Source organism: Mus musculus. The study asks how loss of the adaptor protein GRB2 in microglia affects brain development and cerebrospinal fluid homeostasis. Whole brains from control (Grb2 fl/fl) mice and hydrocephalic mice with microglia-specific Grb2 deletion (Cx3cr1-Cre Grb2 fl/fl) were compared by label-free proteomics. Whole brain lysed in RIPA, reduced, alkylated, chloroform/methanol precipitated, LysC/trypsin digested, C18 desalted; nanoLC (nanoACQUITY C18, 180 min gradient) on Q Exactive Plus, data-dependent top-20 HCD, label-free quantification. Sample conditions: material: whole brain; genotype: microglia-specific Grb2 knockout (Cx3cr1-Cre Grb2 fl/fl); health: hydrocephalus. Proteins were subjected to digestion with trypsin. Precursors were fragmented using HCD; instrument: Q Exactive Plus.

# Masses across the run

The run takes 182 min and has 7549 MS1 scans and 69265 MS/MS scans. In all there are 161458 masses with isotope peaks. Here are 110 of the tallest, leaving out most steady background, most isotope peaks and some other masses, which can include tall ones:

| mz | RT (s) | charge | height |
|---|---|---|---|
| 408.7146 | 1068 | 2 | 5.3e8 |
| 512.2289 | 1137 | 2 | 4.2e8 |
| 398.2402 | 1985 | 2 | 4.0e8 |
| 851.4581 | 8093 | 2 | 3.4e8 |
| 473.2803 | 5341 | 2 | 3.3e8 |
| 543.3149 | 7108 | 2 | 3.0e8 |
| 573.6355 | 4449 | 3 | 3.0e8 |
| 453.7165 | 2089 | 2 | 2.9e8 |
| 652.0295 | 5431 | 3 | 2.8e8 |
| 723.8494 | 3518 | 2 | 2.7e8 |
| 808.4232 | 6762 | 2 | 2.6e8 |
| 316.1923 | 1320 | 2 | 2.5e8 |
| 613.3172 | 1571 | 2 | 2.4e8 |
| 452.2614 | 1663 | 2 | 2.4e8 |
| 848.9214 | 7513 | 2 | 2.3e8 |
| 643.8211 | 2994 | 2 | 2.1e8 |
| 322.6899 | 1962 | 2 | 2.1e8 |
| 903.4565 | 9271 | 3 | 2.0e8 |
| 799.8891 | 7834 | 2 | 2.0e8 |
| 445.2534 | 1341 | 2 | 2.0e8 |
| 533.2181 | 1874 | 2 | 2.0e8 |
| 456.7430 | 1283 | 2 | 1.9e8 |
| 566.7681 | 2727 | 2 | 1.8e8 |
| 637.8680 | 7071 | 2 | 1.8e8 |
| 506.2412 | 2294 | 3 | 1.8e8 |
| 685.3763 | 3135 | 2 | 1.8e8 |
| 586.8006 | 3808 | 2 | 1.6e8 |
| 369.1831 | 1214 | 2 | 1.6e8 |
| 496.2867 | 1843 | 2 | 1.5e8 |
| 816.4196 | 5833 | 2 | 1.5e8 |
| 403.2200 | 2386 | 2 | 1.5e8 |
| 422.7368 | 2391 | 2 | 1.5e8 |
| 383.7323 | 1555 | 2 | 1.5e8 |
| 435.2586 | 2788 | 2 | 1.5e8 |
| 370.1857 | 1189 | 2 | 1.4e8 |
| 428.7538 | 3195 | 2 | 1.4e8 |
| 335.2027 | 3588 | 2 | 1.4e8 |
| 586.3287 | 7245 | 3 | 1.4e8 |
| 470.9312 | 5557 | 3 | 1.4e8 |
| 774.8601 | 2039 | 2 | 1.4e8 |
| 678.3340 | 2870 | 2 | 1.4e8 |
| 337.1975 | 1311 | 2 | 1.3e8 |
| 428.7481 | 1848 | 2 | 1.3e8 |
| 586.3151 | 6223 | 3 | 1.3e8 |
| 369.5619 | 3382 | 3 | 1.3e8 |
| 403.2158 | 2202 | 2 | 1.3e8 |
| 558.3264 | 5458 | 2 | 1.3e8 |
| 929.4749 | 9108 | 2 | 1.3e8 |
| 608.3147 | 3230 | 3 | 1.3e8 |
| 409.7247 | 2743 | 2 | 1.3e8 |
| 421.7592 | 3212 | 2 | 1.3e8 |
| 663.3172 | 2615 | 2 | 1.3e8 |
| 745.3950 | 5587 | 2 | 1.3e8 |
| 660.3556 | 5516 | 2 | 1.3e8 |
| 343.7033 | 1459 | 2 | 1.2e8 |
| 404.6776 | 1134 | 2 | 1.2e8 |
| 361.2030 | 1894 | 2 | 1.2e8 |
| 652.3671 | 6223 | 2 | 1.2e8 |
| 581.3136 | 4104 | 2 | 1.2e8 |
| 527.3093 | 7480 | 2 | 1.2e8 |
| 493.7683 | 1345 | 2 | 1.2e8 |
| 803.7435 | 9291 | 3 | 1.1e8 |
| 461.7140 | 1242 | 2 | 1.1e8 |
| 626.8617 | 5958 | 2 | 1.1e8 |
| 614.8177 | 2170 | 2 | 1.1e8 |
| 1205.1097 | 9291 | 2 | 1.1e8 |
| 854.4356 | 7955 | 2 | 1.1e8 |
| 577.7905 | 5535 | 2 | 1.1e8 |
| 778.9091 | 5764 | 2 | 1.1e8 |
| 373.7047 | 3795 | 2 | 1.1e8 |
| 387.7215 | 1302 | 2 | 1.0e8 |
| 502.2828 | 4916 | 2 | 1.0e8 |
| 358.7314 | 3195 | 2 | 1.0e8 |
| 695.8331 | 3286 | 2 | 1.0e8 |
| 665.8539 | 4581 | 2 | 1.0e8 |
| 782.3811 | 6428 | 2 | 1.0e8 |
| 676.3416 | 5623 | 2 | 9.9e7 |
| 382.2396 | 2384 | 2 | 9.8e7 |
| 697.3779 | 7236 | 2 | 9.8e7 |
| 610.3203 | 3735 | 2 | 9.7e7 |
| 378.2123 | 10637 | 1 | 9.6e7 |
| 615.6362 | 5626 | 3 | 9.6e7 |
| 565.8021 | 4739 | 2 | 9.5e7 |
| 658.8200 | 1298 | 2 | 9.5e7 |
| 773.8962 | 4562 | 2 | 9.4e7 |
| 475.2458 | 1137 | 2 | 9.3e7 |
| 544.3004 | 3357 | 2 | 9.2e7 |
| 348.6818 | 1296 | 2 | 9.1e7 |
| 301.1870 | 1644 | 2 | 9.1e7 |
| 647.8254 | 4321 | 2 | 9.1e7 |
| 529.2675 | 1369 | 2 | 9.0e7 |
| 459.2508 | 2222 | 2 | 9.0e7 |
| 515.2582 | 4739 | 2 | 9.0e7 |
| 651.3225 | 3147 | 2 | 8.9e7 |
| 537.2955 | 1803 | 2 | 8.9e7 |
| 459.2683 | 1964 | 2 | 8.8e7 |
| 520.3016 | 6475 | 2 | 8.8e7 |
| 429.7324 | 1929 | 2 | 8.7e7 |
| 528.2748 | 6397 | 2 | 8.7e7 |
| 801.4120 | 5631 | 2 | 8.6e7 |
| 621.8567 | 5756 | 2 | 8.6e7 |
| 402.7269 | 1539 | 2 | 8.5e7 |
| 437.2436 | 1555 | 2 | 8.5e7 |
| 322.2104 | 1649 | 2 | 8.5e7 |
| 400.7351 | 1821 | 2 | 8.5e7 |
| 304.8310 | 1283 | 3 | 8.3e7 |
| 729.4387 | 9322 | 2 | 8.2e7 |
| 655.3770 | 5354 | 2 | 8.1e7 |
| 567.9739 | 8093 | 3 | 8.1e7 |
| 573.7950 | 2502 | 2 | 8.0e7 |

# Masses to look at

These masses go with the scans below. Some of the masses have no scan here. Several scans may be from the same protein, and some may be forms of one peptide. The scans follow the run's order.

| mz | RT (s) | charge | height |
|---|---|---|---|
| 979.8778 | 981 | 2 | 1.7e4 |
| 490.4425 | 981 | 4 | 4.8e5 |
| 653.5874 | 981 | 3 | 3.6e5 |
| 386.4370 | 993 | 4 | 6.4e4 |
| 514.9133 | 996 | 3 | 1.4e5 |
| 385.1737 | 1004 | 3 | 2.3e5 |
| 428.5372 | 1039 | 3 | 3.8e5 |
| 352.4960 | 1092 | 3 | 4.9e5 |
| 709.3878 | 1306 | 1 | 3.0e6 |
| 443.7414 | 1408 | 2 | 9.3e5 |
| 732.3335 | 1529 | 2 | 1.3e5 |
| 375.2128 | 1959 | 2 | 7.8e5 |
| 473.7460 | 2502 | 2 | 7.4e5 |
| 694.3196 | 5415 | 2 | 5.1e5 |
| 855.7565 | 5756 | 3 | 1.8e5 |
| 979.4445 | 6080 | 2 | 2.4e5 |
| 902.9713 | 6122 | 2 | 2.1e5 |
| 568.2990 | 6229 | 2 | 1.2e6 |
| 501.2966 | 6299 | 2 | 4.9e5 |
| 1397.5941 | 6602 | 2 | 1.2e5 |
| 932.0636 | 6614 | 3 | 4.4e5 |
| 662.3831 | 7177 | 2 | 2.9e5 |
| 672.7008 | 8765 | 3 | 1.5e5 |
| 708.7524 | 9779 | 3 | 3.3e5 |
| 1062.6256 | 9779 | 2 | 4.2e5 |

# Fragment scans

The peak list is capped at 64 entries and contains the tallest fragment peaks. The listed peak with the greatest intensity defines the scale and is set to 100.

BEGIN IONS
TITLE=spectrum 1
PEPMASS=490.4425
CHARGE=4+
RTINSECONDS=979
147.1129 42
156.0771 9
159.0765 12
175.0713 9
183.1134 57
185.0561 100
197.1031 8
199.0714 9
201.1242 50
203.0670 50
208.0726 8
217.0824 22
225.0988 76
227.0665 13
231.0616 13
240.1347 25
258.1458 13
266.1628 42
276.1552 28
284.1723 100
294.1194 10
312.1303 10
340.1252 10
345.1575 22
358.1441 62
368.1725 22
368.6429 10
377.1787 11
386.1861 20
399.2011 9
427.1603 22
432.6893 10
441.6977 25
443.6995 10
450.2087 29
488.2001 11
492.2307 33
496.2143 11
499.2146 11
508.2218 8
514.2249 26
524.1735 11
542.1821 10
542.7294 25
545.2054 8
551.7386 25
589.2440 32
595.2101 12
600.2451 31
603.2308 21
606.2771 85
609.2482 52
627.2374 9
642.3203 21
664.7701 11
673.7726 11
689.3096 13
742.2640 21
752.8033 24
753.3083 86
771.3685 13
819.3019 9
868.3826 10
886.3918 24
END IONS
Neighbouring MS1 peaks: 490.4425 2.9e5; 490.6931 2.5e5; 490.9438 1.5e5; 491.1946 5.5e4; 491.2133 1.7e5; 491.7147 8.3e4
Rank 1: DDSHSAEDSEDEKDDHK - 99%
What each peak is: 147.1129 -> y1 | 203.0670 -> a2 | 231.0616 -> b2 | 266.1628 -> y2-18 | 284.1723 -> y2 | 294.1194 -> internal SHS-18 | 312.1303 -> internal SHS | 340.1252 -> internal DSH | 377.1787 -> y6-18^2+ | 386.1861 -> y6^2+ | 399.2011 -> y3 | 427.1603 -> internal DSHS | 443.6995 -> y7^2+ | 488.2001 -> internal DEKD | 496.2143 -> y4-18 | 499.2146 -> y8-18^2+ | 508.2218 -> y8^2+ | 514.2249 -> y4 | 524.1735 -> b5-18 | 542.1821 -> b5 | 542.7294 -> y9-18^2+ | 551.7386 -> y9^2+ | 595.2101 -> b6-18 | 600.2451 -> y10-18^2+ | 609.2482 -> y10^2+ | 642.3203 -> y5 | 664.7701 -> y11-18^2+ | 673.7726 -> y11^2+ | 742.2640 -> b7 | 752.8033 -> y13^2+ | 771.3685 -> y6 | 868.3826 -> y7-18 | 886.3918 -> y7

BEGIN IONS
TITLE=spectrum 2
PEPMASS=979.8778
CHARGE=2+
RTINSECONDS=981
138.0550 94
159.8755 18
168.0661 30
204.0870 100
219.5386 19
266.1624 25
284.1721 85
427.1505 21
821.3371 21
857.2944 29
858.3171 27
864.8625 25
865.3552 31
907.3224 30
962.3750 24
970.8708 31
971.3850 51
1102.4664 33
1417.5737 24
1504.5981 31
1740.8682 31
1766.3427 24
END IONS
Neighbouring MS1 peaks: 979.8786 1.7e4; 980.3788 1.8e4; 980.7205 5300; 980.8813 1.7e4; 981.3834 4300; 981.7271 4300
Rank 1: DDSHSAEDSEDEKDDHK - 90%
What each peak is: 266.1624 -> y2-18 | 284.1721 -> y2 | 821.3371 -> y14^2+ | 857.2944 -> b8 | 970.8708 -> parent-18^2+ | 1102.4664 -> y9 | 1417.5737 -> y12 | 1504.5981 -> y13

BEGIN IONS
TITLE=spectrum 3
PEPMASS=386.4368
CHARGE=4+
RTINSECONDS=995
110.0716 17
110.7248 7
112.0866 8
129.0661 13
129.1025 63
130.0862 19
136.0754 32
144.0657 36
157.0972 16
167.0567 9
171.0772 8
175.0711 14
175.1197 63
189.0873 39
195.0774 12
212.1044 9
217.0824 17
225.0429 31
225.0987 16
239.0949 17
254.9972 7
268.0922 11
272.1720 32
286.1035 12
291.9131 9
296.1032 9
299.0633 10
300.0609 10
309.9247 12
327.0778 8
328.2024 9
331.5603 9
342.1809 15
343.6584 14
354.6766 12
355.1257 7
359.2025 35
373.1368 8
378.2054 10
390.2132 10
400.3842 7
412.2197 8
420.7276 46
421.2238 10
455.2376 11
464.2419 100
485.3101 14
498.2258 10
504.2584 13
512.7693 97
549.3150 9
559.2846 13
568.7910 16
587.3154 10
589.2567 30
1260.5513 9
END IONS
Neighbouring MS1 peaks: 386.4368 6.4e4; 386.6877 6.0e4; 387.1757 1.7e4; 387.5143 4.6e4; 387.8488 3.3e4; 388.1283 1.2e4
Rank 1: DTSSQPSSTSHRPR - 90%
What each peak is: 110.0716 -> immonium H | 112.0866 -> immonium R-17 | 175.0711 -> internal SS | 175.1197 -> y1 | 189.0873 -> a2 | 217.0824 -> b2 | 225.0987 -> internal SH | 272.1720 -> y2 | 286.1035 -> b3-18 | 342.1809 -> y9^3+ | 373.1368 -> b4-18 | 420.7276 -> y7^2+ | 455.2376 -> y8-18^2+ | 464.2419 -> y8^2+ | 504.2584 -> y9-17^2+ | 512.7693 -> y9^2+

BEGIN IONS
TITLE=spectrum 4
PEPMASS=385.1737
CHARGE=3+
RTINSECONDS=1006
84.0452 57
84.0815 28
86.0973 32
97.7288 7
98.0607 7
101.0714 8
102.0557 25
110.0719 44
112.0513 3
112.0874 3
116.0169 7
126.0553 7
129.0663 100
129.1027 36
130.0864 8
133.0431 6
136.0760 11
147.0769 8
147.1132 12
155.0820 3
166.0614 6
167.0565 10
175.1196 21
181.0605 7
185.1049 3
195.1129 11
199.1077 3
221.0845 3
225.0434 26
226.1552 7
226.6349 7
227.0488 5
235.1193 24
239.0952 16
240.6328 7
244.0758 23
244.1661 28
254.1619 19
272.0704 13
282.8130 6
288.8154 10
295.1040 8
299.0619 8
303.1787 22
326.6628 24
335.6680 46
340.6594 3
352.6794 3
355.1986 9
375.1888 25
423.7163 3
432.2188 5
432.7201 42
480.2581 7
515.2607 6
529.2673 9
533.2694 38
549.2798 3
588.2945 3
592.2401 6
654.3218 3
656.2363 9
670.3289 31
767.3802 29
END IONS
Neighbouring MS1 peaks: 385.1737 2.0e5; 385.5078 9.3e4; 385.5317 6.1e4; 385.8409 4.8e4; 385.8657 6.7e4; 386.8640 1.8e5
Rank 1: EC[Carbamidomethyl]PPHTEQR - 99%
What each peak is: 84.0452 -> immonium E-18 | 101.0714 -> immonium Q | 102.0557 -> a1 | 110.0719 -> immonium H | 112.0874 -> immonium R-17 | 133.0431 -> immonium C(cam) | 175.1196 -> y1 | 272.0704 -> b2-18 | 288.8154 -> y7^3+ | 303.1787 -> y2 | 326.6628 -> y5-18^2+ | 335.6680 -> y5^2+ | 375.1888 -> y6-18^2+ | 423.7163 -> y7-18^2+ | 432.2188 -> y3 | 432.7201 -> y7^2+ | 515.2607 -> y4-18 | 533.2694 -> y4 | 670.3289 -> y5 | 767.3802 -> y6

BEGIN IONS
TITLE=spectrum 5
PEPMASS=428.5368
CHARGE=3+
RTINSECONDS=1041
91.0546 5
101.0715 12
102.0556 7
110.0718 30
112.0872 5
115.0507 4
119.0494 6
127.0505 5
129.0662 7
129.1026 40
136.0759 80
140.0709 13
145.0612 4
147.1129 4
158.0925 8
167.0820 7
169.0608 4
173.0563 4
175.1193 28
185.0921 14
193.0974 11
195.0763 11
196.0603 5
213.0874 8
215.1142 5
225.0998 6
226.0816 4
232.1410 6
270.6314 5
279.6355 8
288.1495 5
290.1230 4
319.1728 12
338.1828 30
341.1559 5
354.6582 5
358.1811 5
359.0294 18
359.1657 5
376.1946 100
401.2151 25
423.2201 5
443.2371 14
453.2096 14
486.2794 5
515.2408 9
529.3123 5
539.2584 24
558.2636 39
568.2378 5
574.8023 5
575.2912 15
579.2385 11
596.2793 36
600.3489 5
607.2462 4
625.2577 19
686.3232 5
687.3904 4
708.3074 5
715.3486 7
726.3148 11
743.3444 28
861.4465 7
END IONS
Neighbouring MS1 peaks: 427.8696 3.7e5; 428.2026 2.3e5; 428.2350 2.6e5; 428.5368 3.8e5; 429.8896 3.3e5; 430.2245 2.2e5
Rank 1: unidentified

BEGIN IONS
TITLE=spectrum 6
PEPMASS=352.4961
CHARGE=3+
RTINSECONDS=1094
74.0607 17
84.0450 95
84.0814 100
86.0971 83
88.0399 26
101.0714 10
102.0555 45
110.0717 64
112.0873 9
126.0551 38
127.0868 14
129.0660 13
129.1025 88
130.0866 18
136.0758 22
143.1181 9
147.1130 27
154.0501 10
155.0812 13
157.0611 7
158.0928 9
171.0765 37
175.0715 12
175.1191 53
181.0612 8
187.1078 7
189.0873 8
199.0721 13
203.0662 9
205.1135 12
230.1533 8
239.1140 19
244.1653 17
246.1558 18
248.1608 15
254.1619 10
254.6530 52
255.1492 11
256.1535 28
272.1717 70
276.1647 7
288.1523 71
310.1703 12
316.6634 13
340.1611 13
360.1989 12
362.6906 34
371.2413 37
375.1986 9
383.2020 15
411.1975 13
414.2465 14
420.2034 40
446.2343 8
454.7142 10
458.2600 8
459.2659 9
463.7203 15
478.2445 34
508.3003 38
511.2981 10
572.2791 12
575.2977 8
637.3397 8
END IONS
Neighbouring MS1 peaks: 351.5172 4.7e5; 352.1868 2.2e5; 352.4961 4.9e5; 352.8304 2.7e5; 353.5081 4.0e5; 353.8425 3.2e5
Rank 1: ESDSEHVPR - 99%
What each peak is: 84.0450 -> immonium E-18 | 88.0399 -> immonium D | 102.0555 -> a1 | 110.0717 -> immonium H | 112.0873 -> immonium R-17 | 158.0928 -> y1-17 | 175.1191 -> y1 | 189.0873 -> a2 | 199.0721 -> b2-18 | 254.1619 -> y2-18 | 254.6530 -> y4^2+ | 272.1717 -> y2 | 310.1703 -> y5-18^2+ | 362.6906 -> y6^2+ | 371.2413 -> y3 | 411.1975 -> y7-18^2+ | 420.2034 -> y7^2+ | 454.7142 -> y8-18^2+ | 463.7203 -> y8^2+ | 508.3003 -> y4 | 637.3397 -> y5

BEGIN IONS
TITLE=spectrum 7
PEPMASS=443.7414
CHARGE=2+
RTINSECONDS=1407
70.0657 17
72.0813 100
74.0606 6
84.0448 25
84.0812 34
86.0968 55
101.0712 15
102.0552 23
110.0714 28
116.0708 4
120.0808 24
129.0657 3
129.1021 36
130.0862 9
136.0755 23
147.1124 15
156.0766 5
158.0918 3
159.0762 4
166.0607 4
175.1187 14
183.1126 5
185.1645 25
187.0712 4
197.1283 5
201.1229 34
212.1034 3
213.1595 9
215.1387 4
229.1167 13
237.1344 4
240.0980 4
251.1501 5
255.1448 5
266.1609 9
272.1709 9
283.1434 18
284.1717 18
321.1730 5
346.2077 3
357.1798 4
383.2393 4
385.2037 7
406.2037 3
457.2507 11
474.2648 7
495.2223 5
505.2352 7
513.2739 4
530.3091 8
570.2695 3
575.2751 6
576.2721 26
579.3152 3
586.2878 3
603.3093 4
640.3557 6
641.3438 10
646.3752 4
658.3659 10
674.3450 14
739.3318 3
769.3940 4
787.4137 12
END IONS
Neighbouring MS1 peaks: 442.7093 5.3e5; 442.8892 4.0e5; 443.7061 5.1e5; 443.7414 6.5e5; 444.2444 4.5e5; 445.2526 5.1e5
Rank 1: VEQFVHK - 99%
What each peak is: 72.0813 -> immonium V | 84.0448 -> immonium E-18 | 84.0812 -> immonium K-17 | 101.0712 -> immonium Q | 102.0552 -> immonium E | 110.0714 -> immonium H | 120.0808 -> immonium F | 129.1021 -> y1-18 | 130.0862 -> y1-17 | 147.1124 -> y1 | 201.1229 -> a2 | 229.1167 -> b2 | 266.1609 -> y2-18 | 284.1717 -> y2 | 321.1730 -> y5-17^2+ | 357.1798 -> b3 | 383.2393 -> y3 | 385.2037 -> y6-18^2+ | 513.2739 -> y4-17 | 530.3091 -> y4 | 586.2878 -> b5-17 | 603.3093 -> b5 | 641.3438 -> y5-17 | 658.3659 -> y5 | 769.3940 -> y6-18 | 787.4137 -> y6

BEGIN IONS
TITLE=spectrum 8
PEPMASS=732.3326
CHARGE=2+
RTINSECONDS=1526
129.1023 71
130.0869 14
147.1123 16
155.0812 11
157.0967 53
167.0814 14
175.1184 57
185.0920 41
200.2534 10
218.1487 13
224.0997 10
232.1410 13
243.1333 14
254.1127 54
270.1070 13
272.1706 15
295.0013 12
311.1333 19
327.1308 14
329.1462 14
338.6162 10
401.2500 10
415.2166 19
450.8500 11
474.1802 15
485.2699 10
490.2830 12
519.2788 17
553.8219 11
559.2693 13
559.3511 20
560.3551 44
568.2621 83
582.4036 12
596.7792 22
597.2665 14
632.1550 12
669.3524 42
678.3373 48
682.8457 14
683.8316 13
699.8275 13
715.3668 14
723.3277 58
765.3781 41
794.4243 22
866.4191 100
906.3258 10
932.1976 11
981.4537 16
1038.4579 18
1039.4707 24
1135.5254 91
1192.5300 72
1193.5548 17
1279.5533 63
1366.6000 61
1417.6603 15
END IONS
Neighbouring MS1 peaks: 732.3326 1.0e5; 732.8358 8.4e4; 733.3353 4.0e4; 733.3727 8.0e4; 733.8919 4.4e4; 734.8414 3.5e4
Rank 1: PSSGPGDTSSSSLER - 99%
What each peak is: 155.0812 -> internal GP | 157.0967 -> a2 | 167.0814 -> b2-18 | 175.1184 -> y1 | 185.0920 -> b2 | 243.1333 -> internal LE | 254.1127 -> b3-18 | 270.1070 -> internal PGD | 311.1333 -> b4-18 | 327.1308 -> internal GPGD | 329.1462 -> b4 | 559.2693 -> y11-18^2+ | 568.2621 -> y11^2+ | 596.7792 -> y12^2+ | 678.3373 -> y6 | 723.3277 -> parent-18^2+ | 765.3781 -> y7 | 866.4191 -> y8 | 981.4537 -> y9 | 1038.4579 -> y10 | 1135.5254 -> y11 | 1192.5300 -> y12 | 1279.5533 -> y13 | 1366.6000 -> y14

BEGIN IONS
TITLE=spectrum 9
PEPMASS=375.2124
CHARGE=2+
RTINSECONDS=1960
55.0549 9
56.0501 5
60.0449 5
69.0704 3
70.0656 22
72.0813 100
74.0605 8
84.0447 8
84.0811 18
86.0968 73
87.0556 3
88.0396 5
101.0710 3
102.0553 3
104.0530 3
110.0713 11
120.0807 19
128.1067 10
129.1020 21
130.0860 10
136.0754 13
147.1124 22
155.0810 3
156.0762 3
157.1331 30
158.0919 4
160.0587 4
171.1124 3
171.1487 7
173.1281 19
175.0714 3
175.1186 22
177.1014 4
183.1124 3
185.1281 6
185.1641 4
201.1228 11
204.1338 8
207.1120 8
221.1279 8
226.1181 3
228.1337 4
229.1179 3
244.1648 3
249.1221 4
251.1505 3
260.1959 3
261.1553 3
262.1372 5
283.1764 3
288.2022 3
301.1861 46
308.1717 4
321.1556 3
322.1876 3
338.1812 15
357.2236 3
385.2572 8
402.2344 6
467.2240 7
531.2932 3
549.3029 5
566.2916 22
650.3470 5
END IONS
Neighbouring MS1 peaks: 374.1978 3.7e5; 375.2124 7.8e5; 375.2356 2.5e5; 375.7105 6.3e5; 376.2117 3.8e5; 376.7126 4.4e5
Rank 1: VTFTPGK - 99%
What each peak is: 70.0656 -> immonium P | 72.0813 -> immonium V | 74.0605 -> immonium T | 84.0811 -> immonium K-17 | 120.0807 -> immonium F | 129.1020 -> y1-18 | 130.0860 -> y1-17 | 147.1124 -> y1 | 155.0810 -> internal PG | 173.1281 -> a2 | 183.1124 -> b2-18 | 201.1228 -> b2 | 204.1338 -> y2 | 221.1279 -> internal TF-28 | 249.1221 -> internal TF | 283.1764 -> y3-18 | 301.1861 -> y3 | 402.2344 -> y4 | 531.2932 -> y5-18 | 549.3029 -> y5 | 650.3470 -> y6

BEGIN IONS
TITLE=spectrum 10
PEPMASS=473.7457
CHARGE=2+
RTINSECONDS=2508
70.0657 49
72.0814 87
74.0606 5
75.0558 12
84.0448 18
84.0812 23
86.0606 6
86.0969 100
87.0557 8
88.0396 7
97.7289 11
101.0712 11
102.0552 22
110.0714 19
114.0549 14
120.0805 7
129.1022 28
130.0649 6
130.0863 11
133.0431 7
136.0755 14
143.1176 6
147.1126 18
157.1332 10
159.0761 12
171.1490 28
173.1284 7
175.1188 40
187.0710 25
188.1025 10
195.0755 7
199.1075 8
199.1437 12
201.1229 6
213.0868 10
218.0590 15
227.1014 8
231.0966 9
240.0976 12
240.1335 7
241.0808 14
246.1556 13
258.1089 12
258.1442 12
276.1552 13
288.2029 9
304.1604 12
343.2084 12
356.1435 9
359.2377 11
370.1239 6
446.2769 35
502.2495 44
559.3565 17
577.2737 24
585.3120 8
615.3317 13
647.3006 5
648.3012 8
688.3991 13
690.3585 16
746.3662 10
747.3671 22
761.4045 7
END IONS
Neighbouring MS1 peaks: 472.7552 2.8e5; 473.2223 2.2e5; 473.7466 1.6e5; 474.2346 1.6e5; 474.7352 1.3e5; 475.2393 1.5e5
Rank 1: EEELSALR - 50%; else EEELSAIR - 50%
What each peak is (best match): 84.0448 -> immonium E-18 | 86.0969 -> immonium L/I | 102.0552 -> a1 | 175.1188 -> y1 | 231.0966 -> a2 | 241.0808 -> b2-18 | 288.2029 -> y2 | 359.2377 -> y3 | 370.1239 -> b3-18 | 446.2769 -> y4 | 559.3565 -> y5 | 688.3991 -> y6

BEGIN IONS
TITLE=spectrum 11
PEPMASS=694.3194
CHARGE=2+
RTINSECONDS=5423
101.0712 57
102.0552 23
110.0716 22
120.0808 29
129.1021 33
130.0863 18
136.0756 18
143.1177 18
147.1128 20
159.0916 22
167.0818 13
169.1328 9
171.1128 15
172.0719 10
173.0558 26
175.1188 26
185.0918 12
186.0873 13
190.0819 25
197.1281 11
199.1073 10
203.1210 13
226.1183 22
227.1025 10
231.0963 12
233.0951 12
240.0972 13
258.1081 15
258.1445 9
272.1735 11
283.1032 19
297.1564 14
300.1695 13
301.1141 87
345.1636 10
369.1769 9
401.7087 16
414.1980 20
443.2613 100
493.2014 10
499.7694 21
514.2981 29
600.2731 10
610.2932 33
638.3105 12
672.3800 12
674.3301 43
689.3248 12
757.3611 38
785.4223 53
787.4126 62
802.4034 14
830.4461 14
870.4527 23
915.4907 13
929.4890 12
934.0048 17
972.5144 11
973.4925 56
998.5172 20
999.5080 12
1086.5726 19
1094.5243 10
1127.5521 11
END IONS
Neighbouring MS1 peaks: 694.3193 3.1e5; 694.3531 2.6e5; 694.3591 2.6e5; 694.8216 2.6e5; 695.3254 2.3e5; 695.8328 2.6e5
Rank 1: EMEQLFSQYGR - 99%
What each peak is: 101.0712 -> immonium Q | 102.0552 -> a1 | 120.0808 -> immonium F | 136.0756 -> immonium Y | 175.1188 -> y1 | 233.0951 -> a2 | 610.2932 -> y5 | 757.3611 -> y6 | 870.4527 -> y7 | 998.5172 -> y8 | 1127.5521 -> y9
Apparently also in the isolation window: DGQLWLC[Carbamidomethyl]APQAK/2 at m/z 693.84, with 147.1128 -> y1 | 173.0558 -> b2 | 301.1141 -> b3 | 414.1980 -> b4 | 443.2613 -> y4 | 514.2981 -> y5 | 674.3301 -> y6 | 787.4126 -> y7 | 973.4925 -> y8 | 1086.5726 -> y9

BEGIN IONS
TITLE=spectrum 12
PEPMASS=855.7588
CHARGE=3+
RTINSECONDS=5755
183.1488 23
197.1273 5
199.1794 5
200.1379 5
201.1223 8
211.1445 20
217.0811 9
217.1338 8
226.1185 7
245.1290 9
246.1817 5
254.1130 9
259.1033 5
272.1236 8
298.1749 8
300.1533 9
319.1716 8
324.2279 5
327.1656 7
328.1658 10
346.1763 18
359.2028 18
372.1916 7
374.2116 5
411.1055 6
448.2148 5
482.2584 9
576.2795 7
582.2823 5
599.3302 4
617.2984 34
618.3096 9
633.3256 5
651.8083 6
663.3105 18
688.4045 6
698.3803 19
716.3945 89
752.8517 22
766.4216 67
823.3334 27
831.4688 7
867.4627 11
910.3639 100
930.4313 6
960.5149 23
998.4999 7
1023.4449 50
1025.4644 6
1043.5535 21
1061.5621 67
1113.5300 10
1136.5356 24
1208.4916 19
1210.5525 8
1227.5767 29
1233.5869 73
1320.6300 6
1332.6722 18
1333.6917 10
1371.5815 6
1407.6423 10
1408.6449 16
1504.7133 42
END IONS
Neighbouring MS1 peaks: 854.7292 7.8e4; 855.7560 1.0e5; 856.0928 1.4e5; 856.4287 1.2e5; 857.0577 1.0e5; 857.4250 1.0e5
Rank 1: KGVSASSVPFTPSSPLLSC[Carbamidomethyl]SQEGSR - 99%
What each peak is: 183.1488 -> internal PL-28 | 197.1273 -> internal VP | 201.1223 -> internal LS | 211.1445 -> internal PL | 245.1290 -> y2-17 | 254.1130 -> internal PSS-18 | 272.1236 -> internal PSS | 298.1749 -> internal SPL | 319.1716 -> y3 | 324.2279 -> internal PLL | 328.1658 -> internal PFT-18 | 346.1763 -> internal PFT | 448.2148 -> y4 | 482.2584 -> internal PSSPL | 576.2795 -> y5 | 617.2984 -> y11^2+ | 651.8083 -> y12-18^2+ | 663.3105 -> y6 | 698.3803 -> b8-18 | 716.3945 -> b8 | 752.8517 -> y14^2+ | 823.3334 -> y7 | 910.3639 -> y8 | 960.5149 -> b10 | 1023.4449 -> y9 | 1043.5535 -> b11-18 | 1061.5621 -> b11 | 1136.5356 -> y10 | 1210.5525 -> y24-17^2+ | 1233.5869 -> y11 | 1320.6300 -> y12 | 1332.6722 -> b14 | 1407.6423 -> y13 | 1408.6449 -> y13 isotope | 1504.7133 -> y14

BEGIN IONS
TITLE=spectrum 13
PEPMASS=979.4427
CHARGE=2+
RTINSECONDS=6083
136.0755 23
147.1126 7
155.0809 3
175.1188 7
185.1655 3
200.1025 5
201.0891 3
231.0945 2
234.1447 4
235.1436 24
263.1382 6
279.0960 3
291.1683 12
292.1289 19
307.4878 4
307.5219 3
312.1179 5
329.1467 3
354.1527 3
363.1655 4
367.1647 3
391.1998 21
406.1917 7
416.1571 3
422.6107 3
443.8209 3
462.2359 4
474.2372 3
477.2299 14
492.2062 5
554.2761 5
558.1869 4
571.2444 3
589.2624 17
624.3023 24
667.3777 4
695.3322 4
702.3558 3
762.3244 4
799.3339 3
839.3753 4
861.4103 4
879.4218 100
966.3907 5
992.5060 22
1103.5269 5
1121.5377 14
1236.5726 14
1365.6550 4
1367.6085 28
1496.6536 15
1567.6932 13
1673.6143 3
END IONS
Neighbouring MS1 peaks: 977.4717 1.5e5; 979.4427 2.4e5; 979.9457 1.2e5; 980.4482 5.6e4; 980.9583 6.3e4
Rank 1: VYQAEMDELPSAFADGSK - 99%
What each peak is: 136.0755 -> immonium Y | 147.1126 -> y1 | 200.1025 -> internal QA | 234.1447 -> y2 | 235.1436 -> a2 | 263.1382 -> b2 | 291.1683 -> y3 | 292.1289 -> internal YQ | 329.1467 -> internal QAE | 363.1655 -> internal YQA | 391.1998 -> b3 | 406.1917 -> y4 | 462.2359 -> b4 | 474.2372 -> internal PSAFA | 477.2299 -> y5 | 492.2062 -> internal YQAE | 589.2624 -> internal PSAFAD | 624.3023 -> y6 | 695.3322 -> y7 | 839.3753 -> y16-18^2+ | 861.4103 -> y9-18 | 879.4218 -> y9 | 966.3907 -> b8 | 992.5060 -> y10 | 1103.5269 -> y11-18 | 1121.5377 -> y11 | 1236.5726 -> y12 | 1367.6085 -> y13 | 1496.6536 -> y14 | 1567.6932 -> y15

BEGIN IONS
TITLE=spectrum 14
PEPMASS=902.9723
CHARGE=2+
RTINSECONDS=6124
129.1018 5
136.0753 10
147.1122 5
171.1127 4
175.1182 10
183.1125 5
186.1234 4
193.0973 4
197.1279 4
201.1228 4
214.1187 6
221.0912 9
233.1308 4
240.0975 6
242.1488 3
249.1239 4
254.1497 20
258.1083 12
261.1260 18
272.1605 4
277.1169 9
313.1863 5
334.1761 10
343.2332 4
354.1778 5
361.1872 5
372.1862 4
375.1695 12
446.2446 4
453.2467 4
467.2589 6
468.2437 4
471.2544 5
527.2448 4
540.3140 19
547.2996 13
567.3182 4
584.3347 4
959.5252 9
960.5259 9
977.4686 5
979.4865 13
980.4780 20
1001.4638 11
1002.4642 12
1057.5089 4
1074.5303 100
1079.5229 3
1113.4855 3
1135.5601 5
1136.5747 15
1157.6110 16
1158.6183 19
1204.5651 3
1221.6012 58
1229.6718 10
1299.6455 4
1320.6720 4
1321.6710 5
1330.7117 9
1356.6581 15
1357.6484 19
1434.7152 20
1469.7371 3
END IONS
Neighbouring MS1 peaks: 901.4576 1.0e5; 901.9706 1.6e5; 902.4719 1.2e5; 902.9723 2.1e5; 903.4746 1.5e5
Rank 1: ISAVNVFPSNTQPFQR - 99%
What each peak is: 171.1127 -> internal AV | 175.1182 -> y1 | 183.1125 -> b2-18 | 186.1234 -> internal VN-28 | 201.1228 -> b2 | 214.1187 -> internal VN | 254.1497 -> b3-18 | 272.1605 -> b3 | 313.1863 -> internal VNV | 361.1872 -> internal NVF | 372.1862 -> internal SAVN | 467.2589 -> b5-18 | 468.2437 -> b5-17 | 547.2996 -> y4 | 567.3182 -> b6-17 | 584.3347 -> b6 | 977.4686 -> y8 | 1057.5089 -> y9-17 | 1074.5303 -> y9 | 1204.5651 -> y10-17 | 1221.6012 -> y10 | 1320.6720 -> y11 | 1321.6710 -> y11 isotope | 1434.7152 -> y12

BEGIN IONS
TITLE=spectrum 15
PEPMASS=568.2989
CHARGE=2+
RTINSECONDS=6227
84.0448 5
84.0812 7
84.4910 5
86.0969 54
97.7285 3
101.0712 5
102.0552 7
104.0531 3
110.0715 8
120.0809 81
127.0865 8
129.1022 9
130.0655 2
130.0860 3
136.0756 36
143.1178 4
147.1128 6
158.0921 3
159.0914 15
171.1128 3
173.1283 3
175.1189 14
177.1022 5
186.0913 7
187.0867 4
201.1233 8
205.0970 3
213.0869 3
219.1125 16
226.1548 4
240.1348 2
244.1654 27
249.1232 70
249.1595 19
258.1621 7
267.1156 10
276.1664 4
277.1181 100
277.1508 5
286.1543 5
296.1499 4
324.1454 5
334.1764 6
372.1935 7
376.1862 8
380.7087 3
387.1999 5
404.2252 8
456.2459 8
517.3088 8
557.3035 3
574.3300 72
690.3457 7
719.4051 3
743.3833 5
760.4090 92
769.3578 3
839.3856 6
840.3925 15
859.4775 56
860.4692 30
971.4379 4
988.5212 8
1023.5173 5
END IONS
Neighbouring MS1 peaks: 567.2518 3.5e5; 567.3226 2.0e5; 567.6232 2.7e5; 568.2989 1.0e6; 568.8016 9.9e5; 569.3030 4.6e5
Rank 1: FEVWGLQTR - 99%
What each peak is: 84.0448 -> immonium E-18 | 86.0969 -> immonium L/I | 101.0712 -> immonium Q | 102.0552 -> immonium E | 120.0809 -> immonium F | 143.1178 -> internal GL-28 | 158.0921 -> y1-17 | 159.0914 -> immonium W | 171.1128 -> internal GL | 175.1189 -> y1 | 249.1232 -> a2 | 258.1621 -> internal VW-28 | 276.1664 -> y2 | 277.1181 -> b2 | 286.1543 -> internal VW | 372.1935 -> y6-17^2+ | 376.1862 -> b3 | 380.7087 -> y6^2+ | 387.1999 -> y3-17 | 404.2252 -> y3 | 517.3088 -> y4 | 557.3035 -> y5-17 | 574.3300 -> y5 | 743.3833 -> y6-17 | 760.4090 -> y6 | 859.4775 -> y7 | 988.5212 -> y8
Apparently also in the isolation window: IYGISFPDPK/2 at m/z 568.80, with 147.1128 -> y1 | 244.1654 -> y2 | 334.1764 -> b3 | 456.2459 -> y4 | 690.3457 -> y6 | 1023.5173 -> y9

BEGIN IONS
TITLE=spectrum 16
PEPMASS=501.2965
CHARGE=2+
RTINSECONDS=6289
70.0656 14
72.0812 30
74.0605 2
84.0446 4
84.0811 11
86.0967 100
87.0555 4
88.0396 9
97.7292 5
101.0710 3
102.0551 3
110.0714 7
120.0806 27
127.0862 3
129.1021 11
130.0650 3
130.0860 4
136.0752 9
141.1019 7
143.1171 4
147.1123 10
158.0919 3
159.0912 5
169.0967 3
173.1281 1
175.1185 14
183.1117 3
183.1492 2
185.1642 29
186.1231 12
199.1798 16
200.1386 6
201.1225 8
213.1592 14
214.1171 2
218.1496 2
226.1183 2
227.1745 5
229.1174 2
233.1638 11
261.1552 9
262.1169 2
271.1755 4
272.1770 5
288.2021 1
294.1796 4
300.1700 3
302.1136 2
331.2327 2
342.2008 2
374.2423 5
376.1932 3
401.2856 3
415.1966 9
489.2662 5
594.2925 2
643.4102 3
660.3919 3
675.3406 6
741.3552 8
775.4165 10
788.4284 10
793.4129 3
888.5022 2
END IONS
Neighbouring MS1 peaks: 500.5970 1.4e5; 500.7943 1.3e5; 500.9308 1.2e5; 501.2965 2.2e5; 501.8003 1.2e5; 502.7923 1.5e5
Rank 1: LLDLSELAK - 99%
What each peak is: 84.0446 -> immonium E-18 | 84.0811 -> immonium K-17 | 86.0967 -> immonium L/I | 88.0396 -> immonium D | 102.0551 -> immonium E | 129.1021 -> y1-18 | 130.0860 -> y1-17 | 147.1123 -> y1 | 199.1798 -> a2 | 200.1386 -> y2-18 | 201.1225 -> y2-17 | 218.1496 -> y2 | 227.1745 -> b2 | 331.2327 -> y3 | 342.2008 -> b3 | 660.3919 -> y6 | 775.4165 -> y7 | 888.5022 -> y8

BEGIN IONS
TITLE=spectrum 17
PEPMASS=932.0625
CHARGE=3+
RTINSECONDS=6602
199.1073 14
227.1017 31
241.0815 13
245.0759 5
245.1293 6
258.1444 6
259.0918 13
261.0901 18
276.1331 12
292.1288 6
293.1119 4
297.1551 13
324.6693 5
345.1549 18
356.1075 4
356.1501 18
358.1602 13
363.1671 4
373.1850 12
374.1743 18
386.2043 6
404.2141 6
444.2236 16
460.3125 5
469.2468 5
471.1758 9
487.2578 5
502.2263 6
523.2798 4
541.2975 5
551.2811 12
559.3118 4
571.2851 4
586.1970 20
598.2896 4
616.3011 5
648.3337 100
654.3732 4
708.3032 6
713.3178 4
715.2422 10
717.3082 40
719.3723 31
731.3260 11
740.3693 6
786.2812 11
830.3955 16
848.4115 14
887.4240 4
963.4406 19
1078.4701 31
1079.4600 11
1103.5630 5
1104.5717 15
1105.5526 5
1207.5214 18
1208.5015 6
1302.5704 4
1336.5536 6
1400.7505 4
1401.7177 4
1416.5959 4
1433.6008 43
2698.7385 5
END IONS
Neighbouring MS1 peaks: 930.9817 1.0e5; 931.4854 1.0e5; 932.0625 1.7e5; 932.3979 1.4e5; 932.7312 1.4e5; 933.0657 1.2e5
Rank 1: EMLLEDVGSEEEPEEDDEAPFQEK - 99%
What each peak is: 199.1073 -> internal EP-28 | 227.1017 -> internal EP | 241.0815 -> internal EE-18 | 245.0759 -> internal ED | 245.1293 -> internal ML | 258.1444 -> y2-18 | 259.0918 -> internal EE | 261.0901 -> b2 | 276.1331 -> internal FQ | 324.6693 -> y5^2+ | 358.1602 -> internal LED | 373.1850 -> internal PFQ | 374.1743 -> b3 | 386.2043 -> y3-18 | 404.2141 -> y3 | 444.2236 -> internal APFQ | 469.2468 -> b4-18 | 487.2578 -> b4 | 502.2263 -> internal PFQE | 551.2811 -> y4 | 586.1970 -> internal PEEDD | 598.2896 -> b5-18 | 616.3011 -> b5 | 648.3337 -> y5 | 708.3032 -> y12-18^2+ | 713.3178 -> b6-18 | 715.2422 -> internal PEEDDE | 717.3082 -> y12^2+ | 719.3723 -> y6 | 731.3260 -> b6 | 830.3955 -> b7 | 848.4115 -> y7 | 887.4240 -> b8 | 963.4406 -> y8 | 1078.4701 -> y9 | 1207.5214 -> y10 | 1336.5536 -> y11 | 1433.6008 -> y12

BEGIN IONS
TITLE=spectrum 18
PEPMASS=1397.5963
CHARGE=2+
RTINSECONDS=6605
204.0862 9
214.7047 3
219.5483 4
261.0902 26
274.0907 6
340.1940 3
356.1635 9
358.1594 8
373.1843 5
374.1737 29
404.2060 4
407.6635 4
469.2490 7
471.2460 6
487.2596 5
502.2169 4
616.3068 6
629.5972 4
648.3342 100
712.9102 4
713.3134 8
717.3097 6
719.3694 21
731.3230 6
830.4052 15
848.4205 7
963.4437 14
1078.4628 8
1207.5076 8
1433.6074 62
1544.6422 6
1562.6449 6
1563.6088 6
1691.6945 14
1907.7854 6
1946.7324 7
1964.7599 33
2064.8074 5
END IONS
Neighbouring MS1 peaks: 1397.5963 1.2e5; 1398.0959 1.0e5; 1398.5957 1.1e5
The same neutral mass as scan 17, at another charge and at about the same time. Shared peaks include that scan's y5, y6, y7, y8, y9, y10, y12 and y12^2+.
Rank 1: EMLLEDVGSEEEPEEDDEAPFQEK - 99%
What each peak is: 261.0902 -> b2 | 356.1635 -> b3-18 | 358.1594 -> internal LED | 373.1843 -> internal PFQ | 374.1737 -> b3 | 404.2060 -> y3 | 469.2490 -> b4-18 | 471.2460 -> internal LLED | 487.2596 -> b4 | 616.3068 -> b5 | 648.3342 -> y5 | 713.3134 -> b6-18 | 717.3097 -> y12^2+ | 719.3694 -> y6 | 731.3230 -> b6 | 830.4052 -> b7 | 848.4205 -> y7 | 963.4437 -> y8 | 1078.4628 -> y9 | 1207.5076 -> y10 | 1433.6074 -> y12 | 1544.6422 -> y13-18 | 1562.6449 -> y13 | 1691.6945 -> y14 | 1907.7854 -> y16 | 1946.7324 -> b17 | 1964.7599 -> y17

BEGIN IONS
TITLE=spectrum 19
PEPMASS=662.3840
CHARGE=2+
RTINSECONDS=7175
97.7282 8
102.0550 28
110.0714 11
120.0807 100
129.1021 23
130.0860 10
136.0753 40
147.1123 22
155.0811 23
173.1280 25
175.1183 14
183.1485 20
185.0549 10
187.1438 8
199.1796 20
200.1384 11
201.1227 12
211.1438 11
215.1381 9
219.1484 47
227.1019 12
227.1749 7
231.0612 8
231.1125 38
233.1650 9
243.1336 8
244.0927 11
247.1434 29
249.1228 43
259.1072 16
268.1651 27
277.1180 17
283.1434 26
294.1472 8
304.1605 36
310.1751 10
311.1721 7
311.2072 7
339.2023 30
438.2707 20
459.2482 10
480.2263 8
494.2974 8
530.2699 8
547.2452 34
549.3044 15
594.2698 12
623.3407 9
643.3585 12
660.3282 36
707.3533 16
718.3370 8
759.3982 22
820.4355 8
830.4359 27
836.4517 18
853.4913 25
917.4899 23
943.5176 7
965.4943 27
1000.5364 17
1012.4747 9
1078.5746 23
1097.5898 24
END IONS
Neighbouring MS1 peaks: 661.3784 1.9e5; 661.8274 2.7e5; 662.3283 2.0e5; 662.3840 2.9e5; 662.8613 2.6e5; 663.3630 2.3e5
Rank 1: ILPGLAVLGADER - 99%
What each peak is: 102.0550 -> immonium E | 175.1183 -> y1 | 199.1796 -> a2 | 227.1749 -> b2 | 244.0927 -> internal GAD | 268.1651 -> internal LPG | 304.1605 -> y2 | 339.2023 -> internal PGLA | 438.2707 -> internal PGLAV | 547.2452 -> y5 | 549.3044 -> y11^2+ | 660.3282 -> y6 | 759.3982 -> y7 | 830.4359 -> y8 | 943.5176 -> y9 | 1000.5364 -> y10 | 1097.5898 -> y11

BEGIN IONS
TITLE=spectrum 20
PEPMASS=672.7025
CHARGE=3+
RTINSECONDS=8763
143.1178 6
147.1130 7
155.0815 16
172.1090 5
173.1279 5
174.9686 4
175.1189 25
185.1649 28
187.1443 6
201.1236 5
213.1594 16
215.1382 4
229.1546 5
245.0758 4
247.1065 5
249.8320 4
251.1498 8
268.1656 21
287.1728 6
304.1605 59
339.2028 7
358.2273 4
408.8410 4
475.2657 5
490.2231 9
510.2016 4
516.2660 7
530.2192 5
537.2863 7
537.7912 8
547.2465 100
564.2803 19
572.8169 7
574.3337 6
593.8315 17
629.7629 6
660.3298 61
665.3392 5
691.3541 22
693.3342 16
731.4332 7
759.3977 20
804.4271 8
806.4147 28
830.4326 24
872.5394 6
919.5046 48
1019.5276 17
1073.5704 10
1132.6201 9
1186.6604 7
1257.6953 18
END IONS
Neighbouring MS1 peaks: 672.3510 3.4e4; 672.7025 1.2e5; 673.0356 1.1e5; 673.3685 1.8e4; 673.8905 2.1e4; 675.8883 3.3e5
Relative to scan 19, the neutral mass is about 692.33 Da heavier. Recurring here: that scan's y1, y2, y5, y6, y7 and y8. Shifted by that mass: scan 19's b2 to 919.5046 (b9 here).
Rank 1: GNAELAHILPGLAVLGADER - 99%
What each peak is: 155.0815 -> internal PG | 175.1189 -> y1 | 185.1649 -> internal VL-28 | 213.1594 -> internal VL | 245.0758 -> internal DE | 251.1498 -> internal HI | 268.1656 -> internal LPG | 304.1605 -> y2 | 339.2028 -> internal PGLA | 490.2231 -> y4 | 530.2192 -> y5-17 | 537.2863 -> b11^2+ | 537.7912 -> b11^2+ isotope | 547.2465 -> y5 | 593.8315 -> b12^2+ | 660.3298 -> y6 | 665.3392 -> a7 | 693.3342 -> b7 | 759.3977 -> y7 | 806.4147 -> b8 | 830.4326 -> y8 | 919.5046 -> b9 | 1073.5704 -> b11 | 1186.6604 -> b12 | 1257.6953 -> b13

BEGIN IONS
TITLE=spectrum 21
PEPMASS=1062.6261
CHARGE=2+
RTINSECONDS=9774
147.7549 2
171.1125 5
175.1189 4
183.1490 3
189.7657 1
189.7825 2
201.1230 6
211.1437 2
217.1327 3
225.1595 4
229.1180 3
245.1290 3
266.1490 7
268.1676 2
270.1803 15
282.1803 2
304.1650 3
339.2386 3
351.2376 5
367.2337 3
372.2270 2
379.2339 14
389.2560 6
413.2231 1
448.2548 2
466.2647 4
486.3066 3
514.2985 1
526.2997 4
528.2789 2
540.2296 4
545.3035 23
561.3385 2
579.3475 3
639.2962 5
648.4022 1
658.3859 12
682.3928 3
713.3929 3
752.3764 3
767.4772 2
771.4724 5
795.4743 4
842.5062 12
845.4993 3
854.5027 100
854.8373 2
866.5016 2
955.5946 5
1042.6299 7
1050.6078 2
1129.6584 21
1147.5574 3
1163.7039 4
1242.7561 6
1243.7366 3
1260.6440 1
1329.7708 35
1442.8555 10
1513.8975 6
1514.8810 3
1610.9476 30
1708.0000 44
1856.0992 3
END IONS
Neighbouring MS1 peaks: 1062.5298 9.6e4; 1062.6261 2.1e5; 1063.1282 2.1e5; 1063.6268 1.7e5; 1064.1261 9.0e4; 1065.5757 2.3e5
Rank 1: IGVFPPAISISSIALLPSSVR - 99%
What each peak is: 171.1125 -> b2 | 175.1189 -> y1 | 183.1490 -> internal LP-28 | 201.1230 -> internal IS | 211.1437 -> internal LP | 217.1327 -> internal FP-28 | 245.1290 -> internal FP | 266.1490 -> internal PPA | 270.1803 -> b3 | 282.1803 -> internal PAI | 304.1650 -> internal GVF | 379.2339 -> internal PPAI | 448.2548 -> y4 | 466.2647 -> internal PPAIS | 486.3066 -> a5 | 514.2985 -> b5 | 528.2789 -> y5-17 | 545.3035 -> y5 | 579.3475 -> internal PPAISI | 658.3859 -> y6 | 682.3928 -> b7 | 767.4772 -> a8 | 771.4724 -> y7 | 795.4743 -> b8 | 842.5062 -> y8 | 845.4993 -> y17-18^2+ | 854.5027 -> y17^2+ | 955.5946 -> y9 | 1042.6299 -> y10 | 1129.6584 -> y11 | 1329.7708 -> y13 | 1442.8555 -> y14 | 1513.8975 -> y15 | 1610.9476 -> y16 | 1708.0000 -> y17

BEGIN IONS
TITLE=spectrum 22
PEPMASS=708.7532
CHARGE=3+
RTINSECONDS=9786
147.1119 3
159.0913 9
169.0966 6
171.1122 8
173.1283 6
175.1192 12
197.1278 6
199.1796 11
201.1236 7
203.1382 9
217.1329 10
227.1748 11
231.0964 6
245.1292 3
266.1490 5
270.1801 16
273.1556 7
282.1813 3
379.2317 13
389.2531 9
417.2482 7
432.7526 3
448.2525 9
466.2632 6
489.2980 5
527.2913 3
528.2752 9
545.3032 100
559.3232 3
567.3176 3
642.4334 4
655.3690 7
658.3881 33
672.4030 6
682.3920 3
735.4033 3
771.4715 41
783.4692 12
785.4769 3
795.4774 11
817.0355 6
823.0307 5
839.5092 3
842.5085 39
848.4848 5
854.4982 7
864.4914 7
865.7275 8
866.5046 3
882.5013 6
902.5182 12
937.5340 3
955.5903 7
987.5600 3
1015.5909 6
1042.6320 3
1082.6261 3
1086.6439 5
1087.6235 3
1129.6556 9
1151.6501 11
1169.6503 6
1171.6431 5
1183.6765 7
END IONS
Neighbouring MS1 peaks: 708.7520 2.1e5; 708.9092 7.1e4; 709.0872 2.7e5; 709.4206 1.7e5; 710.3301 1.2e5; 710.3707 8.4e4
The same neutral mass as scan 21, in a different charge state and at about the same time. Shared peaks include that scan's y5, y6, y7, y8, y9, y10, y11 and y17^2+.
Rank 1: IGVFPPAISISSIALLPSSVR - 99%
What each peak is: 169.0966 -> internal PA | 171.1122 -> b2 | 173.1283 -> internal IS-28 | 175.1192 -> y1 | 199.1796 -> internal LL-28 | 201.1236 -> internal IS | 217.1329 -> internal FP-28 | 227.1748 -> internal LL | 245.1292 -> internal FP | 266.1490 -> internal PPA | 270.1801 -> b3 | 273.1556 -> y5^2+ | 282.1813 -> internal PAI | 379.2317 -> internal PPAI | 389.2531 -> a4 | 417.2482 -> b4 | 448.2525 -> y4 | 466.2632 -> internal PPAIS | 527.2913 -> y5-18 | 528.2752 -> y5-17 | 545.3032 -> y5 | 658.3881 -> y6 | 682.3920 -> b7 | 771.4715 -> y7 | 795.4774 -> b8 | 842.5085 -> y8 | 854.4982 -> y17^2+ | 864.4914 -> b9-18 | 882.5013 -> b9 | 955.5903 -> y9 | 1042.6320 -> y10 | 1082.6261 -> b11 | 1129.6556 -> y11 | 1151.6501 -> b12-18 | 1169.6503 -> b12

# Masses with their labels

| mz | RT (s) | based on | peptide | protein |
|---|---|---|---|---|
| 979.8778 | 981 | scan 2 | DDSHSAEDSEDEKDDHK | Nucks1 |
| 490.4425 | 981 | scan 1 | DDSHSAEDSEDEKDDHK | Nucks1 |
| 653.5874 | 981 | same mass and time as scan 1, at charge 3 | DDSHSAEDSEDEKDDHK | Nucks1 |
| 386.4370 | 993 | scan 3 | DTSSQPSSTSHRPR | Wdfy3 |
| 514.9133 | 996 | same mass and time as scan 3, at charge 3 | DTSSQPSSTSHRPR | Wdfy3 |
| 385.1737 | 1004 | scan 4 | EC[Carbamidomethyl]PPHTEQR | Cops7b |
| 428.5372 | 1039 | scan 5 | unlabelled | - |
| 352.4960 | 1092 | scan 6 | ESDSEHVPR | Ktn1 |
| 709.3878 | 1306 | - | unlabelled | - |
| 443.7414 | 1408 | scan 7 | VEQFVHK | Pitpnc1 |
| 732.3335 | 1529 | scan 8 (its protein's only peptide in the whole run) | PSSGPGDTSSSSLER | Dnmt3a (rests on one peptide) |
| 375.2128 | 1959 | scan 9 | VTFTPGK | Afg3l2 |
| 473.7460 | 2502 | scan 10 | EEELSALR (I or L uncertain) | Ktn1 (or a close relative) |
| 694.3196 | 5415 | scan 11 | EMEQLFSQYGR | Elavl3 |
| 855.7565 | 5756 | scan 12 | KGVSASSVPFTPSSPLLSC[Carbamidomethyl]SQEGSR | Git1 |
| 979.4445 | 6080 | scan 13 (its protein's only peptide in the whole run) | VYQAEMDELPSAFADGSK | Rgma (rests on one peptide) |
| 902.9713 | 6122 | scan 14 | ISAVNVFPSNTQPFQR | Wdfy3 |
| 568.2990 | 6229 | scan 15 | FEVWGLQTR | Pitpnc1 |
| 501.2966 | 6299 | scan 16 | LLDLSELAK | a variant or close relative of Git1 |
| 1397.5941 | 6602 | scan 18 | EMLLEDVGSEEEPEEDDEAPFQEK | Nucks1 |
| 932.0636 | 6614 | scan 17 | EMLLEDVGSEEEPEEDDEAPFQEK | Nucks1 |
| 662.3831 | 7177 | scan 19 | ILPGLAVLGADER | Haghl |
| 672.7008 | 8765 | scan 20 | GNAELAHILPGLAVLGADER | Haghl |
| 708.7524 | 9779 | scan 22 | IGVFPPAISISSIALLPSSVR | Pitpnc1 |
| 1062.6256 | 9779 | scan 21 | IGVFPPAISISSIALLPSSVR | Pitpnc1 |

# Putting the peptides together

- Scans 1, 2, 17 and 18: 2 peptides of Nuclear ubiquitous casein and cyclin-dependent kinase substrate 1 (Nucks1, Q80XU3). These scans cover residues 71-87 and 105-128 of its 234 residues.
- Scans 3 and 14: 2 peptides of WD repeat and FYVE domain-containing protein 3 (Wdfy3, Q6VNB8). These scans cover residues 731-746 and 3281-3294 of its 3508 residues.
- Scans 6 and 10: 2 peptides of Kinectin (Ktn1, Q61595). These scans cover residues 74-82 and 765-772 of its 1327 residues. 1 of the peptides could also come from a close relative.
- Scans 7, 15, 21 and 22: 3 peptides of Cytoplasmic phosphatidylinositol transfer protein 1 (Pitpnc1, Q8K4R4). These scans cover residues 191-206 and 249-269 of its 332 residues.
- Scans 12 and 16: 2 peptides of ARF GTPase-activating protein GIT1 (Git1, Q68FF6) or of its close relatives.
- Scans 19 and 20: 2 peptides of Hydroxyacylglutathione hydrolase-like protein (Haghl, Q9DB32). These scans cover residues 62-81 of its 283 residues.